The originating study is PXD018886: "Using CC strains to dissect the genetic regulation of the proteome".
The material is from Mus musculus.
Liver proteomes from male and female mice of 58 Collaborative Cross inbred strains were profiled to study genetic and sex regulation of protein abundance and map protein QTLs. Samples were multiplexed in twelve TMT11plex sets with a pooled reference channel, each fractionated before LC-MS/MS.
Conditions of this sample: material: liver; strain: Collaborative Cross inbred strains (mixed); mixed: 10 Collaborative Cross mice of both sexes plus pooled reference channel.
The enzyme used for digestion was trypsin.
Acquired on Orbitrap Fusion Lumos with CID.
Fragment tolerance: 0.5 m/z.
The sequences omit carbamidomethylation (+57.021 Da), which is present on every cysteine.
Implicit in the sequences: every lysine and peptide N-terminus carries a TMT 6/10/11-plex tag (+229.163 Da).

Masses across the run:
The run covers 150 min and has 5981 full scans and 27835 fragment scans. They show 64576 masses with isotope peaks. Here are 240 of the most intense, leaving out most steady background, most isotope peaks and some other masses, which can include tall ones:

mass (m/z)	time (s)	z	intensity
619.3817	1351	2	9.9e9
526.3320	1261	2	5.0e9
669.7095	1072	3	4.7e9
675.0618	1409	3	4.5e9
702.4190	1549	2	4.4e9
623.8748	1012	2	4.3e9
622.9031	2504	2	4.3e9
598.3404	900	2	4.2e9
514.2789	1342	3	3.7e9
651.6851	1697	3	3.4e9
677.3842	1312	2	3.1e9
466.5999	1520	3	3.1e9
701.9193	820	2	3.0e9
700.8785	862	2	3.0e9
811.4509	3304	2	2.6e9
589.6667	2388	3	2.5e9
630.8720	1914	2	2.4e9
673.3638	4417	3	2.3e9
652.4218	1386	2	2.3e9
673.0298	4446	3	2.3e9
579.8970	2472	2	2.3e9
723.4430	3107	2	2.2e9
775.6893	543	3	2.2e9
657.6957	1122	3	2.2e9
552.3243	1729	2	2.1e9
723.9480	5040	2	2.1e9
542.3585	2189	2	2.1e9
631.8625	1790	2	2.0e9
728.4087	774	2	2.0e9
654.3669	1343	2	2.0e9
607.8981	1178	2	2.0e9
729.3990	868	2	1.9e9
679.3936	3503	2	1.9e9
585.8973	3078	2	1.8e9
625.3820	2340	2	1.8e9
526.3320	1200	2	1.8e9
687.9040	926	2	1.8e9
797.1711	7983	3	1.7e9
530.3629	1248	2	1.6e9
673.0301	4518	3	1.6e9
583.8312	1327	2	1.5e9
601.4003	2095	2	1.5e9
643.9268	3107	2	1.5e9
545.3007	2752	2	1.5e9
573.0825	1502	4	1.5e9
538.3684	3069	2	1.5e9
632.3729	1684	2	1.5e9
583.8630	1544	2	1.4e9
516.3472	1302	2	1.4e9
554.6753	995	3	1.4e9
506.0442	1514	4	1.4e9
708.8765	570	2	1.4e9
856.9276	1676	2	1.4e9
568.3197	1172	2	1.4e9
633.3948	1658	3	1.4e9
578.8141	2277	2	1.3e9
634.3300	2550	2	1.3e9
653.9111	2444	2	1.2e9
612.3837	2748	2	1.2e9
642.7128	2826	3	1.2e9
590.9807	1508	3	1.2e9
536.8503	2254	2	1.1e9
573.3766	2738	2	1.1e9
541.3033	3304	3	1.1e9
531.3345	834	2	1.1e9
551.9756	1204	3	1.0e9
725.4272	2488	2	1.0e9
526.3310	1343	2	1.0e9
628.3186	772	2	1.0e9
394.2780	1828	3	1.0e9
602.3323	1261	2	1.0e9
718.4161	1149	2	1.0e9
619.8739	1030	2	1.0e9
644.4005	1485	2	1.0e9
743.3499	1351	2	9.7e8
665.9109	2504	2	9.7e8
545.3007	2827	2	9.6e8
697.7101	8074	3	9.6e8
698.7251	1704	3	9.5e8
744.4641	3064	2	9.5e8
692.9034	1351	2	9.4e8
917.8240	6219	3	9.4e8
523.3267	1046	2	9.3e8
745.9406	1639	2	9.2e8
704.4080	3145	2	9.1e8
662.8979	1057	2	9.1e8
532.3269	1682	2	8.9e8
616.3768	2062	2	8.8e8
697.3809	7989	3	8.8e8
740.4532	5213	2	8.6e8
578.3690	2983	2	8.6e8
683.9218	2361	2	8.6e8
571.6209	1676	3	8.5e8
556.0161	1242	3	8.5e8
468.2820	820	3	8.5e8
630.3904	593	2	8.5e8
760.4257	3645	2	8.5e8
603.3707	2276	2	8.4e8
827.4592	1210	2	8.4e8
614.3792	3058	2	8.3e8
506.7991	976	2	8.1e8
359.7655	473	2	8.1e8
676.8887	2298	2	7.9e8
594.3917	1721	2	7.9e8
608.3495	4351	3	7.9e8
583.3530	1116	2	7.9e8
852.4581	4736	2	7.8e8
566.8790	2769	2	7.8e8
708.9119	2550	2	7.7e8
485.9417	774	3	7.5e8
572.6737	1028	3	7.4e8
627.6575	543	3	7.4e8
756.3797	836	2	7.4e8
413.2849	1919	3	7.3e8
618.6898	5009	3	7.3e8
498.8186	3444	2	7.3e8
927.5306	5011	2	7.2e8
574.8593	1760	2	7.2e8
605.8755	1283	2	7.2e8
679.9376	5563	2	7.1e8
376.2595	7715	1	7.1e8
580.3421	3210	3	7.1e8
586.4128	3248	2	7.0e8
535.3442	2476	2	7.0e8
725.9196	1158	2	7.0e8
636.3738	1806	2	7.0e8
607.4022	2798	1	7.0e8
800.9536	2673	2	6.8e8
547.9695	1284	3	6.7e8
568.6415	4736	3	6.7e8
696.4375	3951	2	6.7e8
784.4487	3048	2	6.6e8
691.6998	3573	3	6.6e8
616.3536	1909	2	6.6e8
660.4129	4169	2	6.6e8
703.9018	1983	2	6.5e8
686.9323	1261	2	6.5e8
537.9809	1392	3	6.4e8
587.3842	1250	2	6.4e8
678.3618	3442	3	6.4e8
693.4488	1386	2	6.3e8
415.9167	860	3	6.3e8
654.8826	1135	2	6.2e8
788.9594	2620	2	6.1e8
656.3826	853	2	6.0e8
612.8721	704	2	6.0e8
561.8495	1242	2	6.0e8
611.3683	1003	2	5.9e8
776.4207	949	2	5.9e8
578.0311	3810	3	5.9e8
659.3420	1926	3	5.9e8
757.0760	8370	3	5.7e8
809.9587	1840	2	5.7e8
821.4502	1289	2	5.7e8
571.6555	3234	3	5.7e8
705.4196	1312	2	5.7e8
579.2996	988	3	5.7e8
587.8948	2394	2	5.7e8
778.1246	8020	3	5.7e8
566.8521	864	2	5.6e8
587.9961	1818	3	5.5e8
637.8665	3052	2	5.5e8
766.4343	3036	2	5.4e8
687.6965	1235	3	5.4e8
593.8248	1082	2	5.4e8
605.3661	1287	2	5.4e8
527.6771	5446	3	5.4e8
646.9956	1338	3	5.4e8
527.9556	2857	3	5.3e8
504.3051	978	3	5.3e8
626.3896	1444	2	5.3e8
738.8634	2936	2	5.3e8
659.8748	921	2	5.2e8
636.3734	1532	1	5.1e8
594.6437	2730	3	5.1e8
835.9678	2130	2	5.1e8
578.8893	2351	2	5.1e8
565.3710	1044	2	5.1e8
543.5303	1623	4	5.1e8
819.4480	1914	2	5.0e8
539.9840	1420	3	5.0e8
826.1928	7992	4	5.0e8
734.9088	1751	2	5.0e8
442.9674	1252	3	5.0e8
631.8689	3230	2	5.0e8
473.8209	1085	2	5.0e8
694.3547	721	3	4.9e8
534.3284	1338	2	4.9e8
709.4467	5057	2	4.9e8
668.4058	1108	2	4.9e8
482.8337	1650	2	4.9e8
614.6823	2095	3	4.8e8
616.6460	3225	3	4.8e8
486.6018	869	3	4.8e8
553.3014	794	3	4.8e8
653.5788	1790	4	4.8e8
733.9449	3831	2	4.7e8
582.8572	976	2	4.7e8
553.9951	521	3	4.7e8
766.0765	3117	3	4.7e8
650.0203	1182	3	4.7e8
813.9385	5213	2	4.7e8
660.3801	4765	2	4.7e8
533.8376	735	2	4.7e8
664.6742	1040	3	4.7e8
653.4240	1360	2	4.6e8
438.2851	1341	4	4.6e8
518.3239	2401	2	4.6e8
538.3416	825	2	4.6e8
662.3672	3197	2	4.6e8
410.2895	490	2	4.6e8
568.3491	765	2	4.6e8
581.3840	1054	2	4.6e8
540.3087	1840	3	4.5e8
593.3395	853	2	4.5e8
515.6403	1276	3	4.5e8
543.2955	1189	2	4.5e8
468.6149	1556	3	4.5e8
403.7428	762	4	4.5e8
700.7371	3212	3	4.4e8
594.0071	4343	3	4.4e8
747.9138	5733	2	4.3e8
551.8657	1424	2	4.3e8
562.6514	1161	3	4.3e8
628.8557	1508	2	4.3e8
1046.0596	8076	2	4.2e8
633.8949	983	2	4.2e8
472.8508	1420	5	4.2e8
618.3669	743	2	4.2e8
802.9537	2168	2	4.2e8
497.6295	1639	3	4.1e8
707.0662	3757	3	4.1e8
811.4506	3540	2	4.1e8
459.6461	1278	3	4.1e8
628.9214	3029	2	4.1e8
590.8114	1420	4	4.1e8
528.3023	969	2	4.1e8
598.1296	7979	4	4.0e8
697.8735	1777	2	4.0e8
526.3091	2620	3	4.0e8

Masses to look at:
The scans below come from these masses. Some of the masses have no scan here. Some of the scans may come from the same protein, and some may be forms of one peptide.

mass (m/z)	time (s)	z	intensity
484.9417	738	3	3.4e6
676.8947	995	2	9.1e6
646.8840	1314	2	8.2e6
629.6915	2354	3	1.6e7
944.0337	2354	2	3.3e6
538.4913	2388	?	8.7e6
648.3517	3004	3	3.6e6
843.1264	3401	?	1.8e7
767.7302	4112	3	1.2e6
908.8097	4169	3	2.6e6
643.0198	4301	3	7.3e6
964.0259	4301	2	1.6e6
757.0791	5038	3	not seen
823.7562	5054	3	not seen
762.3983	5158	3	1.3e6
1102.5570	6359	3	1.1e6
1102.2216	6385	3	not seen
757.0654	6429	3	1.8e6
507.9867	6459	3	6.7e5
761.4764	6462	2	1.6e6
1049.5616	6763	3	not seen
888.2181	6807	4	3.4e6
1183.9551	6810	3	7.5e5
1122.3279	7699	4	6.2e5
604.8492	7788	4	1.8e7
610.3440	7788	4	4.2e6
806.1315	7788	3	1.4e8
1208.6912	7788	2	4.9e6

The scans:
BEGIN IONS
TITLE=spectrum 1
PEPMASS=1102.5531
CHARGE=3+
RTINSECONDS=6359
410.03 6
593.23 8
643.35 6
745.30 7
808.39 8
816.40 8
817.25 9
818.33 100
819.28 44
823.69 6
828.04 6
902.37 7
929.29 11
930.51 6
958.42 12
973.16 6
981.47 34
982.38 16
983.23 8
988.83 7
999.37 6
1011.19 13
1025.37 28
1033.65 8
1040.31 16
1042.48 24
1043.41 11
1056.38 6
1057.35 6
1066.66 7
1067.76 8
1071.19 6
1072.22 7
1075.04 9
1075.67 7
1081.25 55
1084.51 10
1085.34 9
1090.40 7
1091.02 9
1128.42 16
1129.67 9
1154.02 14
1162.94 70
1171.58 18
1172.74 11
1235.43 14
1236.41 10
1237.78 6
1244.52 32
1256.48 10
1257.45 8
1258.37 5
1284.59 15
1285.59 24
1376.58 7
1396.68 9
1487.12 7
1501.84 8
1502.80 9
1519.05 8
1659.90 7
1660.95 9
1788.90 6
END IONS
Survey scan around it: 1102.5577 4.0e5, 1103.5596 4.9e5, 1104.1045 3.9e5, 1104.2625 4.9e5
Peptide call: GTSGNVALLELGCGTGAN(+0.98)FQFYPQGCK
Estimated confidence: very weak, 25%
Other possibilities: GTSGN(+0.98)VALLELGCGTGANFQFYPQGCK, very weak, 20%; GTSGNVALLELGCGTGANFQFYPQGCK at M+1, very weak, 15%; GTSGNVALLELGCGTGANFQ(+0.98)FYPQGCK, very weak, 5%
Protein: Thiol S-methyltransferase TMT1B (Tmt1b, Q9DD20), if the peptide is right
Explained peaks (top candidate):
mz,ion
593.23,y3
745.30,b6
816.40,b7
818.33,y5
819.28,y5 13C
823.69,y12 2+
929.29,b8
981.47,y6
982.38,y6 13C
1011.19,y16 2+
1025.37,b19 2+ or b9-NH3
1042.48,b9
1043.41,b9 13C
1067.76,y17 2+
1128.42,y7
1154.02,b21-H2O 2+
1162.94,b21 2+
1171.58,b10
1172.74,b10 13C
1235.43,b22-H2O 2+
1244.52,b22 2+
1256.48,y8
1257.45,y8 13C
1284.59,b11
1376.58,b25-H2O 2+
1659.90,b15
1660.95,b15 13C

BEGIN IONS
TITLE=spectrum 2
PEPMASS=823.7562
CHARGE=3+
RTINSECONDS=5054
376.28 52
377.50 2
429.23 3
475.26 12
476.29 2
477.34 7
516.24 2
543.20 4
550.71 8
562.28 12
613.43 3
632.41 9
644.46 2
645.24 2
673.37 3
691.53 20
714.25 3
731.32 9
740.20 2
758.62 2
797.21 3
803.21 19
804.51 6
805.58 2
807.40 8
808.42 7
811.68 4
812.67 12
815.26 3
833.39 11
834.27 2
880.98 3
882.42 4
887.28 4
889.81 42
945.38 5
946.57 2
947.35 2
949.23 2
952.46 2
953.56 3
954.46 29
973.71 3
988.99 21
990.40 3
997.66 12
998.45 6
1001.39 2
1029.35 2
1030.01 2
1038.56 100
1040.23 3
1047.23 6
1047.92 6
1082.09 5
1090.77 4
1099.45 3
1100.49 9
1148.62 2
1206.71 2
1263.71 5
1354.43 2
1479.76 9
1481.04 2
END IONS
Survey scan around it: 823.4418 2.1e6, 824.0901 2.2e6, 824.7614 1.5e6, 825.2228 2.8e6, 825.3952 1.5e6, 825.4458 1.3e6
Peptide call: GTSGPEENVYSEWLESVK
Estimated confidence: very strong, 99%
Protein: Complement component C6 (C6, E9Q6D8)
Explained peaks:
mz,ion
376.28,y1
475.26,y2 or b3
550.71,b9 2+
562.28,y3
632.41,b10 2+
673.37,y4-H2O
691.53,y4
731.32,b12-H2O 2+
804.51,y5
805.58,y5 13C
833.39,b13 2+
887.28,b7
889.81,b14 2+
954.46,b15 2+
988.99,b16-H2O 2+ or y15-H2O 2+
997.66,b16 2+ or y15 2+
1001.39,b8
1038.56,b17-H2O 2+
1100.49,b9
1206.71,y8
1263.71,b10
1479.76,b12

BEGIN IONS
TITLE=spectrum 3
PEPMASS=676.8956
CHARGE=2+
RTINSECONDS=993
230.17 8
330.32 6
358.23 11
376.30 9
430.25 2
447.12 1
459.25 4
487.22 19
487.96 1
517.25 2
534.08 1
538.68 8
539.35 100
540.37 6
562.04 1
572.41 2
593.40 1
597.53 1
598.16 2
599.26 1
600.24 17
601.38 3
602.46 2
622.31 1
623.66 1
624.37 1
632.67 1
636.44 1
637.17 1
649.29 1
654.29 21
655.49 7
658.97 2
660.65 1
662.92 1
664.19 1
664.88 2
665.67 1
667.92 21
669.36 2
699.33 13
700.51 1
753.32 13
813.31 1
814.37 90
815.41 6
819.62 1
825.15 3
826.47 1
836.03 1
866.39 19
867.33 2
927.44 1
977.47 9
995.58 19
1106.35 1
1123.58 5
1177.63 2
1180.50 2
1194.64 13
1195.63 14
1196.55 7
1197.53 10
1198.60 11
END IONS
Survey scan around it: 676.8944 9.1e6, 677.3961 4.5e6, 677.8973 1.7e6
Peptide call: QELVDYK
Estimated confidence: very strong, 99%
Protein: Golgin subfamily A member 5 (Golga5, Q9QYE6)
Explained peaks:
mz,ion
330.32,a1
358.23,b1
376.30,y1
459.25,a2
487.22,b2
539.35,y2
540.37,y2 13C
600.24,b3
601.38,b3 13C
654.29,y3
667.92,precursor-H2O 2+
699.33,b4
700.51,b4 13C
753.32,y4
814.37,b5
815.41,b5 13C
866.39,y5
867.33,y5 13C
977.47,b6
995.58,y6

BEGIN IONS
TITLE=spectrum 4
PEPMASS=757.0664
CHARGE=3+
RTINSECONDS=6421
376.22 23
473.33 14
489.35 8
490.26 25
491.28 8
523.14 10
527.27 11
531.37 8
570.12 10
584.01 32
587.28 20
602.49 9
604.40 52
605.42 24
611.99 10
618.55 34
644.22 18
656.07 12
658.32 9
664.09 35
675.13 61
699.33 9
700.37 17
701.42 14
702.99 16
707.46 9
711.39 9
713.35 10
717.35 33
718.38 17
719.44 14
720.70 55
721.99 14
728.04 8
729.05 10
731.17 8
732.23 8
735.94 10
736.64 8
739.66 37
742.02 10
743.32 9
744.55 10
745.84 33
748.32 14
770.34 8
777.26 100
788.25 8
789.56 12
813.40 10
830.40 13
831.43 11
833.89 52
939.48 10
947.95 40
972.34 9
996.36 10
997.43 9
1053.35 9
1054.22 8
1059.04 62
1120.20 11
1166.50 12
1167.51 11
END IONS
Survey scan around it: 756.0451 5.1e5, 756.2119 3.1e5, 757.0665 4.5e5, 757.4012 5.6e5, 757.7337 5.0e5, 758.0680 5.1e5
Peptide call: MDYPEMGICIIINNK
Estimated confidence: very strong, 99%
Protein: Caspase-3 (Casp3, P70677)
Explained peaks:
mz,ion
376.22,y1
490.26,y2
491.28,y2 13C
527.27,b7 2+
584.01,b8 2+
587.28,y3-NH3
604.40,y3
605.42,y3 13C
664.09,b9 2+
699.33,y4-H2O
700.37,y4-NH3
702.99,y10 2+
711.39,b10-H2O 2+
717.35,y4
718.38,y4 13C
720.70,b10 2+
777.26,b11 2+
830.40,y5
833.89,b12 2+
947.95,b14 2+
996.36,b6
1053.35,b7
1166.50,b8
1167.51,b8 13C

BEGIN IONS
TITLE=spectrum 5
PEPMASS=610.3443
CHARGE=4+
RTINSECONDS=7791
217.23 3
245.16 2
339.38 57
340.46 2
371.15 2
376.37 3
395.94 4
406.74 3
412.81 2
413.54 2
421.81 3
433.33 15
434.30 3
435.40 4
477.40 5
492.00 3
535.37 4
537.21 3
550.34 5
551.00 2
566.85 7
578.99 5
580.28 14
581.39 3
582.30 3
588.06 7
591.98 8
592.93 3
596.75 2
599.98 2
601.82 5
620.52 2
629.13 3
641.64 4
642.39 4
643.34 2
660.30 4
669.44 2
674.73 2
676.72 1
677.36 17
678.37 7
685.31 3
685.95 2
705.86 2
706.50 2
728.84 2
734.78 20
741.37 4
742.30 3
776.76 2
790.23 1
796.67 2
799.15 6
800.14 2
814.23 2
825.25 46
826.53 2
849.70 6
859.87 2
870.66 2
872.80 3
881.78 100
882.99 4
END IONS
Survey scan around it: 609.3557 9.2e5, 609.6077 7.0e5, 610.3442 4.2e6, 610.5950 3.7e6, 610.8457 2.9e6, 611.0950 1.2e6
Peptide call: not identified

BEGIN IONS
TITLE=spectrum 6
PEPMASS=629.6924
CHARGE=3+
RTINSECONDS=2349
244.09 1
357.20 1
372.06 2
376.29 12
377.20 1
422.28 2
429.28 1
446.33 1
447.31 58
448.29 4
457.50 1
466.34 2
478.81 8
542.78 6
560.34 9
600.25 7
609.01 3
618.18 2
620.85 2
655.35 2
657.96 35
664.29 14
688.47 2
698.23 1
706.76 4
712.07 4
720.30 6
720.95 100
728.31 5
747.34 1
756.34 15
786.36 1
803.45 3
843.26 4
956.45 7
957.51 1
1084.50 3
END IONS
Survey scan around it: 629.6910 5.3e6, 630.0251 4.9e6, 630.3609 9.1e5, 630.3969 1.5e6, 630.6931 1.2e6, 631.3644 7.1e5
Peptide call: EQLQDLQDQIAK
Estimated confidence: very strong, 99%
Protein: Golgin subfamily A member 5 (Golga5, Q9QYE6)
Explained peaks:
mz,ion
376.29,y1
377.20,y1 13C
447.31,y2
448.29,y2 13C
478.81,b6 2+
542.78,b7 2+
560.34,y3
600.25,b3
655.35,b9-H2O 2+
664.29,b9 2+
720.95,b10 2+
728.31,b4
803.45,y5
843.26,b5
956.45,b6
957.51,b6 13C
1084.50,b7

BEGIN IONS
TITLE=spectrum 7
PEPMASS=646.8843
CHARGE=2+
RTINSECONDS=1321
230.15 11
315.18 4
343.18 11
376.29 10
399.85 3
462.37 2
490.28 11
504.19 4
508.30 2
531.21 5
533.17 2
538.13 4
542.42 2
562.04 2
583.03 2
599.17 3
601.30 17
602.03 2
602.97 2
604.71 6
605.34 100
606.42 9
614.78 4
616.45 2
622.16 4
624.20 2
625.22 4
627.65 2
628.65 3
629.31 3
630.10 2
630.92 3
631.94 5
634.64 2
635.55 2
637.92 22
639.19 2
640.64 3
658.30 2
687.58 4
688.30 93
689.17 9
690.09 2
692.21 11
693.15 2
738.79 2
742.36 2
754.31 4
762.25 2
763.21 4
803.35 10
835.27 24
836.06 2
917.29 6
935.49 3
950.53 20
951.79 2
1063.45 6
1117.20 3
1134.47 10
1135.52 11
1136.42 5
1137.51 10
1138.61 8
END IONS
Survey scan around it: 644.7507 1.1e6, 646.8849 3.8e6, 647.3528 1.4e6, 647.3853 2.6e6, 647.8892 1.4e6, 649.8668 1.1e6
Peptide call: LFDSPQK
Estimated confidence: very strong, 99%
Protein: DENN domain-containing protein 4C (Dennd4c, A6H8H2)
Explained peaks:
mz,ion
315.18,a1
343.18,b1
376.29,y1
462.37,a2
490.28,b2
504.19,y2
601.30,y3
605.34,b3
606.42,b3 13C
637.92,precursor-H2O 2+
688.30,y4
689.17,y4 13C
692.21,b4
693.15,b4 13C
803.35,y5
917.29,b6
950.53,y6

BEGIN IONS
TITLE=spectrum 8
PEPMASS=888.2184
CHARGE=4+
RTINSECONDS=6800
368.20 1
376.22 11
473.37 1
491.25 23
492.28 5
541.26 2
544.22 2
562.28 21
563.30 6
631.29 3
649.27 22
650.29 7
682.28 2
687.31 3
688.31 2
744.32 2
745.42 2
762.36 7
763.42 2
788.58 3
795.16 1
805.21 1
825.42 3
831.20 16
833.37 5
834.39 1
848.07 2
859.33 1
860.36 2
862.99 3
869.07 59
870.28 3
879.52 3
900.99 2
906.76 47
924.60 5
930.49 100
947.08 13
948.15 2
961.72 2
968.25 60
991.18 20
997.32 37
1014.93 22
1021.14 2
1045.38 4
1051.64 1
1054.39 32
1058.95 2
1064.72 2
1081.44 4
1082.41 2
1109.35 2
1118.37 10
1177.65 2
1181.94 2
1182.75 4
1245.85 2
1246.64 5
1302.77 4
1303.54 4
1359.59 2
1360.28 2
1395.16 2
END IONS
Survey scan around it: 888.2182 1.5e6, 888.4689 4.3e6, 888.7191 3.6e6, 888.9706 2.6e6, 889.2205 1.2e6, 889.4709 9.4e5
Peptide call: SEAAVPPWVESHDEETIQQQILALSADK
Estimated confidence: very strong, 99%
Protein: Synapse-associated protein 1 (Syap1, Q9D5V6)
Explained peaks:
mz,ion
376.22,y1
491.25,y2
492.28,y2 13C
562.28,y3
563.30,y3 13C
631.29,y4-H2O
649.27,y4
650.29,y4 13C
687.31,b5
688.31,b5 13C
762.36,y5
763.42,y5 13C
833.37,y6
834.39,y6 13C
947.08,b15 2+
997.32,b16 2+
1054.39,b17 2+
1118.37,b18 2+
1302.77,b21 2+

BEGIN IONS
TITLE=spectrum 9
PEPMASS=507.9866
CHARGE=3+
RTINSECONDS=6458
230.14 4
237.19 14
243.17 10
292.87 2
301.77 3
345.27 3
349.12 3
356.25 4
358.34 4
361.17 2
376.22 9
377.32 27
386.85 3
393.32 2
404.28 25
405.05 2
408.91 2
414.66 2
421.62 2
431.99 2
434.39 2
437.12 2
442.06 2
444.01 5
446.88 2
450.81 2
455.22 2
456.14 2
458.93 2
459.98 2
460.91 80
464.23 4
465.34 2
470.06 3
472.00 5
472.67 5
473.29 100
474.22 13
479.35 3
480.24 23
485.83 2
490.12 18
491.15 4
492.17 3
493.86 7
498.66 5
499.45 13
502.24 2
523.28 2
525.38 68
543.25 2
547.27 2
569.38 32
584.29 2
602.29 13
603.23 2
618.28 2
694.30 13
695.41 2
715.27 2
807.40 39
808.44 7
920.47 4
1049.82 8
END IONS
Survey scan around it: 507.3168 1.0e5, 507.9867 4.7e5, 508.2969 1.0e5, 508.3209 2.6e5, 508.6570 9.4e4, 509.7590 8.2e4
Peptide call: AFVFILEPK
Estimated confidence: strong, 95%
Protein: 1-phosphatidylinositol 4,5-bisphosphate phosphodiesterase gamma-2 (Plcg2, Q8CIH5)
Explained peaks:
mz,ion
237.19,y2 2+
301.77,y3 2+
349.12,y4-H2O 2+
376.22,y1
404.28,b5 2+
460.91,b6 2+
473.29,y2
474.22,y2 13C
479.35,y6-H2O 2+
525.38,b7 2+
547.27,b3
602.29,y3
603.23,y3 13C
694.30,b4
695.41,b4 13C
715.27,y4
807.40,b5
808.44,b5 13C
920.47,b6

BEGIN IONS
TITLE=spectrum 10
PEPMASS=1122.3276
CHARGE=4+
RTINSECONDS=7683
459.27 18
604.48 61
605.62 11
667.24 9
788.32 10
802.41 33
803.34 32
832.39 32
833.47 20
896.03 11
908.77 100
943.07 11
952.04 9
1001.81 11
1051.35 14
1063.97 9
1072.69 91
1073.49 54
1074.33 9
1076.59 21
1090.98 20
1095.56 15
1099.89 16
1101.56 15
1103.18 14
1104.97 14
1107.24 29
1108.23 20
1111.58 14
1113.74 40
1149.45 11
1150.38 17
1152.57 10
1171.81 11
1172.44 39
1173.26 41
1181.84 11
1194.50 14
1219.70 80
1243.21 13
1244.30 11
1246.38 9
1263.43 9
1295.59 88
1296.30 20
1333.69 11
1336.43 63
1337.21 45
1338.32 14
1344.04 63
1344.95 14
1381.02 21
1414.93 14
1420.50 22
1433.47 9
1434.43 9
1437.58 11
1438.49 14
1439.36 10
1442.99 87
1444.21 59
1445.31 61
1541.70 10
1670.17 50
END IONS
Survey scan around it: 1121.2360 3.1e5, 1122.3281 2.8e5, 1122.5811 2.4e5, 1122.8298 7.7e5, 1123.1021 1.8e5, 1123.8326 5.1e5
Peptide call: TQPCSCWPKPDSVVLEWRPGSTAQILSDLDLTSQR
Estimated confidence: very strong, 99%
Protein: Plexin-B2 (Plxnb2, B2RXS4)
Explained peaks:
mz,ion
459.27,b2
604.48,y5
605.62,y5 13C
802.41,b9 2+
832.39,y7
833.47,y7 13C
896.03,b18 3+
908.77,b11 2+
952.04,b12 2+
1001.81,b13 2+
1051.35,b14 2+
1072.69,y19 2+
1149.45,b7
1172.44,b16 2+
1243.21,y22 2+
1246.38,b8
1336.43,y24 2+
1420.50,b20 2+
1670.17,b25 2+

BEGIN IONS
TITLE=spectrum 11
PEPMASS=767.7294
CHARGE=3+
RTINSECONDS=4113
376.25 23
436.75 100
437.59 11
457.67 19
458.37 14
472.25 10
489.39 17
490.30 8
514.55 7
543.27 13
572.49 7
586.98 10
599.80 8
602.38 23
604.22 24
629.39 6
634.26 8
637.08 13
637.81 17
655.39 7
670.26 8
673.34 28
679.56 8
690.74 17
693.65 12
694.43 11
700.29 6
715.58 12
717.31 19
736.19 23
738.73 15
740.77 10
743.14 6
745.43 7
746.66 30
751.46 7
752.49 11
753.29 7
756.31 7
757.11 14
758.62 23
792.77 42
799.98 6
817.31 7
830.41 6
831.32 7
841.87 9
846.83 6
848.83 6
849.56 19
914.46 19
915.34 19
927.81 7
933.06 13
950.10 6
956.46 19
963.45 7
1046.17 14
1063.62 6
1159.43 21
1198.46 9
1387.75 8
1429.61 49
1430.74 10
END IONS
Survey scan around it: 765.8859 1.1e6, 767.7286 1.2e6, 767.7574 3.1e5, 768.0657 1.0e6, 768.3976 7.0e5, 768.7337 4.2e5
Compared with scan 4, this peptide measures about 31.99 Da heavier. Shared peaks include that scan's y1, y3, y4 and y5. Shifted by that mass, divided by the ion's charge: that scan's b7 2+ to 543.27, b8 to 1198.46, b11 2+ to 792.77, b12 2+ to 849.56.
Peptide call: M(+15.99)DYPEM(+15.99)GICIIINNK
Estimated confidence: strong, 90%
Protein: Caspase-3 (Casp3, P70677)
Explained peaks:
mz,ion
376.25,y1
472.25,y2-H2O or y6 2+
543.27,b7 2+
604.22,y3
637.81,y9 2+
655.39,b3
679.56,b9 2+
700.29,y4-NH3
717.31,y4
736.19,b10 2+
792.77,b11 2+
830.41,y5
849.56,b12 2+
1198.46,b8

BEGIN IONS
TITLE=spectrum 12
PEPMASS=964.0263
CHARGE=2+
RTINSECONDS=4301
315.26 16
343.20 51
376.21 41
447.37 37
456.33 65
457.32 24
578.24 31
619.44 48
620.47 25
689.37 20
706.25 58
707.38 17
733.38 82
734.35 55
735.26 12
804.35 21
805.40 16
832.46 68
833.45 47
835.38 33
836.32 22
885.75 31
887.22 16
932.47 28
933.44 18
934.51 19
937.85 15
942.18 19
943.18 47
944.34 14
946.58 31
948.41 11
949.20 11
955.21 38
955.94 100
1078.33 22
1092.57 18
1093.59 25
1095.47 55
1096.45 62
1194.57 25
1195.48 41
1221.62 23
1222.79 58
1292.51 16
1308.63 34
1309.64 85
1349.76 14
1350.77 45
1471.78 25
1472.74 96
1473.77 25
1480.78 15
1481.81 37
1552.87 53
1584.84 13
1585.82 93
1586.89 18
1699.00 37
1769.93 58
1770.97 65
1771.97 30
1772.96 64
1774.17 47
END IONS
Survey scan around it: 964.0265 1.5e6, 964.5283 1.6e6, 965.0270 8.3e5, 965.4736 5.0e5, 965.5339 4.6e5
Peptide call: LLYNVEMEQMAK
Estimated confidence: very strong, 99%
Protein: Brefeldin A-inhibited guanine nucleotide-exchange protein 2 (Arfgef2, A2A5R2)
Explained peaks:
mz,ion
315.26,a1
343.20,b1
376.21,y1
447.37,y2
456.33,b2
457.32,b2 13C
578.24,y3
619.44,b3
620.47,b3 13C
689.37,y4-NH3
706.25,y4
707.38,y4 13C
733.38,b4
832.46,b5
835.38,y5
836.32,y5 13C
948.41,y6-H2O
955.21,precursor-H2O 2+
955.94,precursor-NH3 2+
1092.57,b7
1095.47,y7
1194.57,y8
1221.62,b8
1308.63,y9
1349.76,b9
1471.78,y10
1480.78,b10
1584.84,y11

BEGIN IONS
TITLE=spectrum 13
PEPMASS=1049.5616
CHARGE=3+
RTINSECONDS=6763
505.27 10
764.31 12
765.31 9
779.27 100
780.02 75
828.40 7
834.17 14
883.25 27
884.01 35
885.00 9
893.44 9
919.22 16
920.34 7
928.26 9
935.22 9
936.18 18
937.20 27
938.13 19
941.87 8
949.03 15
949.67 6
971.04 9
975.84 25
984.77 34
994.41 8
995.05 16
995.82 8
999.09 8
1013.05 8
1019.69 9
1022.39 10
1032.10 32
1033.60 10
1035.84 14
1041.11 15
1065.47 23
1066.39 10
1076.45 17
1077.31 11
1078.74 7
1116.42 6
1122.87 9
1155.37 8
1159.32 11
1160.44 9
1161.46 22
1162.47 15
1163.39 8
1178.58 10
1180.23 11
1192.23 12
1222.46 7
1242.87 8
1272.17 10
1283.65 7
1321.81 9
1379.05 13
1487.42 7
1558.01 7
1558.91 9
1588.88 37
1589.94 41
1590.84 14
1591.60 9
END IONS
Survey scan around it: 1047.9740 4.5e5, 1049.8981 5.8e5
Peptide call: AIEREDVETGLDPLSLLATECVEK at M+1
Estimated confidence: strong, 90%
Protein: DENN domain-containing protein 4C (Dennd4c, A6H8H2)
Explained peaks:
mz,ion
505.27,y2
764.31,y4
779.27,b12 2+
828.40,b5
884.01,b14 2+
893.44,y5
928.26,b15 2+
984.77,b16 2+
994.41,y6
1032.10,b17-H2O 2+
1041.11,b17 2+
1065.47,y7
1066.39,y7 13C
1076.45,b18 2+
1178.58,y8
1558.01,b12
1588.88,y12
1589.94,y12 13C

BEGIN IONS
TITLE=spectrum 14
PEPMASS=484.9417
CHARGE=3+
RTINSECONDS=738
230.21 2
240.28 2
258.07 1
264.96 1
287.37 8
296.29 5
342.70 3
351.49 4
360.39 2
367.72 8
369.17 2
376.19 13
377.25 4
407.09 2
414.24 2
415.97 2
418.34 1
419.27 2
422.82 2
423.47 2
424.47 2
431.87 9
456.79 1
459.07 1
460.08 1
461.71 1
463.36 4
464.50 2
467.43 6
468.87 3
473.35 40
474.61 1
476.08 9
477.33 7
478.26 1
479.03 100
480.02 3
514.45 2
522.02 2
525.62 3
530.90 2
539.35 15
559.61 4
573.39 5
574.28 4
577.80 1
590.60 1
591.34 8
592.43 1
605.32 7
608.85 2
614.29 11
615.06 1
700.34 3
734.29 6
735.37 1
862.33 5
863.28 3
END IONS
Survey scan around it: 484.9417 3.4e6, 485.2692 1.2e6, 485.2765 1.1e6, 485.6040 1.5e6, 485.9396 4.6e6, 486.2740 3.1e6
Peptide call: FVEEQNTK
Estimated confidence: very strong, 99%
Protein: Synapse-associated protein 1 (Syap1, Q9D5V6)
Explained peaks:
mz,ion
360.39,y4 2+
367.72,b4 2+
376.19,y1
431.87,b5 2+
476.08,b2
479.03,precursor-H2O 3+
573.39,y3-H2O
591.34,y3
592.43,y3 13C
605.32,b3
734.29,b4
735.37,b4 13C
862.33,b5
863.28,b5 13C

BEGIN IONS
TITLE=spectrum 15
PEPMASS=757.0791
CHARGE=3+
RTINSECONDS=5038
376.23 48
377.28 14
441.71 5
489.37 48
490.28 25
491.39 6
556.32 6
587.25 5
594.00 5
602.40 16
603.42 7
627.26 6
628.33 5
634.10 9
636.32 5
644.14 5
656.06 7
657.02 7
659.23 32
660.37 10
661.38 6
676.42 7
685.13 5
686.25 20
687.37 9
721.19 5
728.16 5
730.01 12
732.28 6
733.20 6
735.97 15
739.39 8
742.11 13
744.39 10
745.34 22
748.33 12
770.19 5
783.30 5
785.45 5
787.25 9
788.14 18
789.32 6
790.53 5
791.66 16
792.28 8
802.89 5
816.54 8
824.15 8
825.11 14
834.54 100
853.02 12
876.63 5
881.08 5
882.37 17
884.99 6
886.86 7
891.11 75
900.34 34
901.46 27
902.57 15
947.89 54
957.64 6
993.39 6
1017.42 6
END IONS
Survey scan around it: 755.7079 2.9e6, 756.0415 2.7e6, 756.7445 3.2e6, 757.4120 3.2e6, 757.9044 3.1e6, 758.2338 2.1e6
Peptide call: unknown

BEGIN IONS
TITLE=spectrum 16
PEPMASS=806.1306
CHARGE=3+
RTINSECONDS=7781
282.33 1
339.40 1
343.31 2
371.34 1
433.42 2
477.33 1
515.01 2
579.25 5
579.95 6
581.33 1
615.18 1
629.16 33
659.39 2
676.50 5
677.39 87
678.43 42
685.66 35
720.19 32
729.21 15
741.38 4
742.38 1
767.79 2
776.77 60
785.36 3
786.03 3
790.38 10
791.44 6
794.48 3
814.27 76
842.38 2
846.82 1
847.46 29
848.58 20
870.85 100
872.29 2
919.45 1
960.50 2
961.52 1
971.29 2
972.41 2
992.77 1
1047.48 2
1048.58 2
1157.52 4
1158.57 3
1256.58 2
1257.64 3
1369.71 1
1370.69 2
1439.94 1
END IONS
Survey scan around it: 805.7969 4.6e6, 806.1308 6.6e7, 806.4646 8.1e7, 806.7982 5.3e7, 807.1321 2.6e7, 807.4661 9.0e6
Peptide call: LPSDVTEGEVISLGLPFGK
Estimated confidence: very strong, 99%
Protein: Polypyrimidine tract-binding protein 1 (Ptbp1, P17225)
Explained peaks:
mz,ion
433.42,y2
579.25,b9 2+
629.16,b10 2+
676.50,b11-H2O 2+
677.39,y4
678.43,y4 13C
685.66,b11 2+
720.19,b12-H2O 2+
729.21,b12 2+
741.38,b5
742.38,b5 13C
785.36,b13 2+
790.38,y5
791.44,y5 13C
814.27,b14 2+
842.38,b6
847.46,y6
870.85,b15 2+
1047.48,y8
1048.58,y8 13C
1157.52,b9
1158.57,b9 13C
1256.58,b10
1369.71,b11

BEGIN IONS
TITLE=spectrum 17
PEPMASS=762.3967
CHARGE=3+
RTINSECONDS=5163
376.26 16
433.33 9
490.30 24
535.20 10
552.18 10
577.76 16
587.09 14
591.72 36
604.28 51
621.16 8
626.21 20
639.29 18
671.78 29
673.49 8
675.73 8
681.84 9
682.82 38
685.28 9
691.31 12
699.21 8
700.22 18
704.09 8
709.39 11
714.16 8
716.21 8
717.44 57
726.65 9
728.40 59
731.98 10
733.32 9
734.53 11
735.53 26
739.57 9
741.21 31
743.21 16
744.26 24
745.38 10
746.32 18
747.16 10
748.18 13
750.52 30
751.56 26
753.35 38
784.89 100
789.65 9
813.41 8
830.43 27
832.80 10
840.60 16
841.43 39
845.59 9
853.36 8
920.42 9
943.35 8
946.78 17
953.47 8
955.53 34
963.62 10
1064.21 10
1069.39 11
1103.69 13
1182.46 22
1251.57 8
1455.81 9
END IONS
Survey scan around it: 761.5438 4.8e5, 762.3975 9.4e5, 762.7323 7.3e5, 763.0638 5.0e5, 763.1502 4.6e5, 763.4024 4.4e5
Compared with scan 11, the neutral mass is about 16.00 Da lighter. Recurring here: that scan's y1, y3, y4 and y5. Shifted by that mass, divided by the ion's charge: that scan's b3 to 639.29, b7 2+ to 535.20, b8 to 1182.46, b9 2+ to 671.78, b10 2+ to 728.40.
Peptide call: MDYPEM(+15.99)GICIIINNK
Estimated confidence: strong, 90%
Other possibilities: M(+15.99)DYPEMGICIIINNK, very weak, 5%
Localization is not certain.
Protein: Caspase-3 (Casp3, P70677)
Explained peaks (top candidate):
mz,ion
376.26,y1
490.30,y2
535.20,b7 2+
552.18,y7 2+
591.72,b8 2+
604.28,y3
621.16,b3-H2O
639.29,b3
671.78,b9 2+
717.44,y4
728.40,b10 2+
784.89,b11 2+
813.41,y5-NH3
830.43,y5
841.43,b12 2+
955.53,b14 2+
1069.39,b7
1103.69,y7
1182.46,b8

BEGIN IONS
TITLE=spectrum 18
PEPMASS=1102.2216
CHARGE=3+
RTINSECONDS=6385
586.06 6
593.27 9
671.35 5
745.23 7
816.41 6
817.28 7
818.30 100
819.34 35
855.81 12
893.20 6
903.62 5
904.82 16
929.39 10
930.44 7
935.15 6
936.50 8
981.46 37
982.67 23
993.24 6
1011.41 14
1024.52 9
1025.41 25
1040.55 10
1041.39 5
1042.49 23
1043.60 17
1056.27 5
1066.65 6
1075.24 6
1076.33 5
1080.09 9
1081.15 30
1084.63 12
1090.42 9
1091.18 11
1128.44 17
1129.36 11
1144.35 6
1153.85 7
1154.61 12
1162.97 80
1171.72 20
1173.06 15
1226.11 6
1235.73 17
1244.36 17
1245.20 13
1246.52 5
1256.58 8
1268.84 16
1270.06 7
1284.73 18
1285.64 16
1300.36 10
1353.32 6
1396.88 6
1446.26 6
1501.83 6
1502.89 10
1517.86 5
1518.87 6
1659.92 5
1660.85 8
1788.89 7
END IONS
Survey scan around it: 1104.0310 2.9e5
Peptide call: GTSGNVALLELGCGTGANFQFYPQGCK
Estimated confidence: very strong, 99%
Protein: Thiol S-methyltransferase TMT1B (Tmt1b, Q9DD20)
Explained peaks:
mz,ion
593.27,y3
745.23,b6
816.41,b7
818.30,y5
819.34,y5 13C
929.39,b8
981.46,y6
1011.41,y16 2+
1024.52,b9-H2O
1025.41,b19 2+ or b9-NH3
1042.49,b9
1043.60,b9 13C
1080.09,b20-H2O 2+
1128.44,y7
1129.36,y7 13C
1154.61,b10-NH3
1162.97,b21 2+
1171.72,b10
1244.36,b22 2+
1256.58,y8
1284.73,b11
1285.64,b11 13C
1501.83,b13
1517.86,y10
1518.87,y10 13C
1659.92,b15

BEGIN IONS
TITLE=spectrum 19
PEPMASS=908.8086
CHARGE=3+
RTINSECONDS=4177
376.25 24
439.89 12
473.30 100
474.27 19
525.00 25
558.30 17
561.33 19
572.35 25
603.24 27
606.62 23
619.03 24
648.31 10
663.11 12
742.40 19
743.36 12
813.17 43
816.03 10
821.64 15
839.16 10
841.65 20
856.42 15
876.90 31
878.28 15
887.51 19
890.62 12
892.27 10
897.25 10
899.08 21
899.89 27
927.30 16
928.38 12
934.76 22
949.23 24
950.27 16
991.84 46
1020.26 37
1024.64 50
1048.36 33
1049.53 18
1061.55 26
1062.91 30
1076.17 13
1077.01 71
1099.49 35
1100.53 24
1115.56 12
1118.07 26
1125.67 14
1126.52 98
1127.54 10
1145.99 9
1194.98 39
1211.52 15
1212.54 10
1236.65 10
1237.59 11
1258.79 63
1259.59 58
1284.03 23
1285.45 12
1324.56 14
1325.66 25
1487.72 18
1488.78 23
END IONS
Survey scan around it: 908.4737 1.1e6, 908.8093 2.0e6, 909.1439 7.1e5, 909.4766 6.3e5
Peptide call: EEDFAGAVYIYHGDANGIVPK at M+1
Estimated confidence: moderate, 80%
Other possibilities: EEDFAGAVYIYHGDAN(+0.98)GIVPK, very weak, 15%
Deamidation and a 13C precursor both add about 1 Da.
Protein: Integrin alpha-9 (Itga9, B8JK39)
Explained peaks (top candidate):
mz,ion
376.25,y1
473.30,y2
474.27,y2 13C
572.35,y3
603.24,b3
619.03,y10 2+
663.11,b10 2+
742.40,y5
743.36,y5 13C
813.17,b12 2+
841.65,b13 2+
856.42,y6
878.28,b6
899.08,b14 2+
991.84,b16 2+
1020.26,b17 2+
1048.36,b8
1049.53,b8 13C
1061.55,y18 2+
1077.01,b18 2+
1099.49,y9
1100.53,y9 13C
1126.52,b19 2+
1211.52,b9
1212.54,b9 13C
1236.65,y10
1324.56,b10
1487.72,b11

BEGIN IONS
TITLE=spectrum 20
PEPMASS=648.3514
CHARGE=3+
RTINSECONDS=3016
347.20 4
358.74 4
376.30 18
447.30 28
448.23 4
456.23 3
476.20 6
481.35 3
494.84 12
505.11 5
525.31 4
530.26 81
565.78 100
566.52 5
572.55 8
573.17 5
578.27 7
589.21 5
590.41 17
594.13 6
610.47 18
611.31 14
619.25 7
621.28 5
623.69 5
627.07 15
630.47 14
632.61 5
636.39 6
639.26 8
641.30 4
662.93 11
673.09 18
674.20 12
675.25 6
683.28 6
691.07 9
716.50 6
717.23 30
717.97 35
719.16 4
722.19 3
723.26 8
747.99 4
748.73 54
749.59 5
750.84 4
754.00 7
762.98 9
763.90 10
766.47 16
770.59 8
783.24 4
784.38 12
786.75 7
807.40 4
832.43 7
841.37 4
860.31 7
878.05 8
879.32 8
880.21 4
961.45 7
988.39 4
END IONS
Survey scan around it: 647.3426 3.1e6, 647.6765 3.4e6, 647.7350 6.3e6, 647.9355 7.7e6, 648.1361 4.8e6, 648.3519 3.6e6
Compared with scan 12, the neutral mass is about 15.99 Da heavier. Recurring here: scan 12's b2, b3, b5, y1 and y2.
Peptide call: LLYNVEMEQM(+15.99)AK
Estimated confidence: moderate, 80%
Other possibilities: LLYNVEM(+15.99)EQMAK, very weak, 10%
Localization is not certain.
Protein: Brefeldin A-inhibited guanine nucleotide-exchange protein 2 (Arfgef2, A2A5R2)
Explained peaks (top candidate):
mz,ion
376.30,y1
447.30,y2
448.23,y2 13C
456.23,b2
619.25,b3
662.93,y9 2+
748.73,b10 2+
784.38,b11 2+
832.43,b5
961.45,b6

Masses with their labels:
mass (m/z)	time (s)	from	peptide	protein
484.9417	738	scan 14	FVEEQNTK	Syap1
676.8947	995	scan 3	QELVDYK	Golga5
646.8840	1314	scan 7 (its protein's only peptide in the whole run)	LFDSPQK	Dennd4c (rests on one peptide)
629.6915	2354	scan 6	EQLQDLQDQIAK	Golga5
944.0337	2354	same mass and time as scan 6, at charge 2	EQLQDLQDQIAK	Golga5
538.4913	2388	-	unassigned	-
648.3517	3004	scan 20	LLYNVEMEQM(+15.99)AK (site uncertain)	Arfgef2
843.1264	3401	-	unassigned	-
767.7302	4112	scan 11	M(+15.99)DYPEM(+15.99)GICIIINNK	Casp3
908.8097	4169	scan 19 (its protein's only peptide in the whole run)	EEDFAGAVYIYHGDANGIVPK at M+1 (uncertain)	Itga9 (rests on one peptide)
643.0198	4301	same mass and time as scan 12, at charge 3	LLYNVEMEQMAK	Arfgef2
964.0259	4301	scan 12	LLYNVEMEQMAK	Arfgef2
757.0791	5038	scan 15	unassigned	-
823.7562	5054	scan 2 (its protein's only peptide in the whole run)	GTSGPEENVYSEWLESVK	C6 (rests on one peptide)
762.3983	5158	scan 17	MDYPEM(+15.99)GICIIINNK (site uncertain)	Casp3
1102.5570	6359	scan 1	GTSGNVALLELGCGTGAN(+0.98)FQFYPQGCK (only a guess)	Tmt1b, if the peptide is right
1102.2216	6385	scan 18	GTSGNVALLELGCGTGANFQFYPQGCK	Tmt1b
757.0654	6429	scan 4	MDYPEMGICIIINNK	Casp3
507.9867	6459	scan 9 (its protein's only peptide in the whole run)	AFVFILEPK	Plcg2 (rests on one peptide)
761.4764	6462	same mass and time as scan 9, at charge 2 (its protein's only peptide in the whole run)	AFVFILEPK	Plcg2 (rests on one peptide)
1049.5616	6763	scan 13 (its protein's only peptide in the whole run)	AIEREDVETGLDPLSLLATECVEK at M+1	Dennd4c (rests on one peptide)
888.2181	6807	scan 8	SEAAVPPWVESHDEETIQQQILALSADK	Syap1
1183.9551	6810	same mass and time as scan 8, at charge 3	SEAAVPPWVESHDEETIQQQILALSADK	Syap1
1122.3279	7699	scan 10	TQPCSCWPKPDSVVLEWRPGSTAQILSDLDLTSQR	Plxnb2
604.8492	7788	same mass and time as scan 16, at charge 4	LPSDVTEGEVISLGLPFGK	Ptbp1
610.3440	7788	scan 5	unassigned	-
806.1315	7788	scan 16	LPSDVTEGEVISLGLPFGK	Ptbp1
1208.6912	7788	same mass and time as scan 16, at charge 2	LPSDVTEGEVISLGLPFGK	Ptbp1

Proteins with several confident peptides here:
- Scans 3 and 6: 2 peptides of Golgin subfamily A member 5 (Golga5, Q9QYE6). These scans cover residues 424-430 and 510-521 of its 729 residues.
- Scans 7 and 13: 2 peptides of DENN domain-containing protein 4C (Dennd4c, A6H8H2). These scans cover residues 717-723 and 1188-1211 of its 1906 residues.
- Scans 8 and 14: 2 peptides of Synapse-associated protein 1 (Syap1, Q9D5V6). These scans cover residues 125-132 and 134-161 of its 365 residues.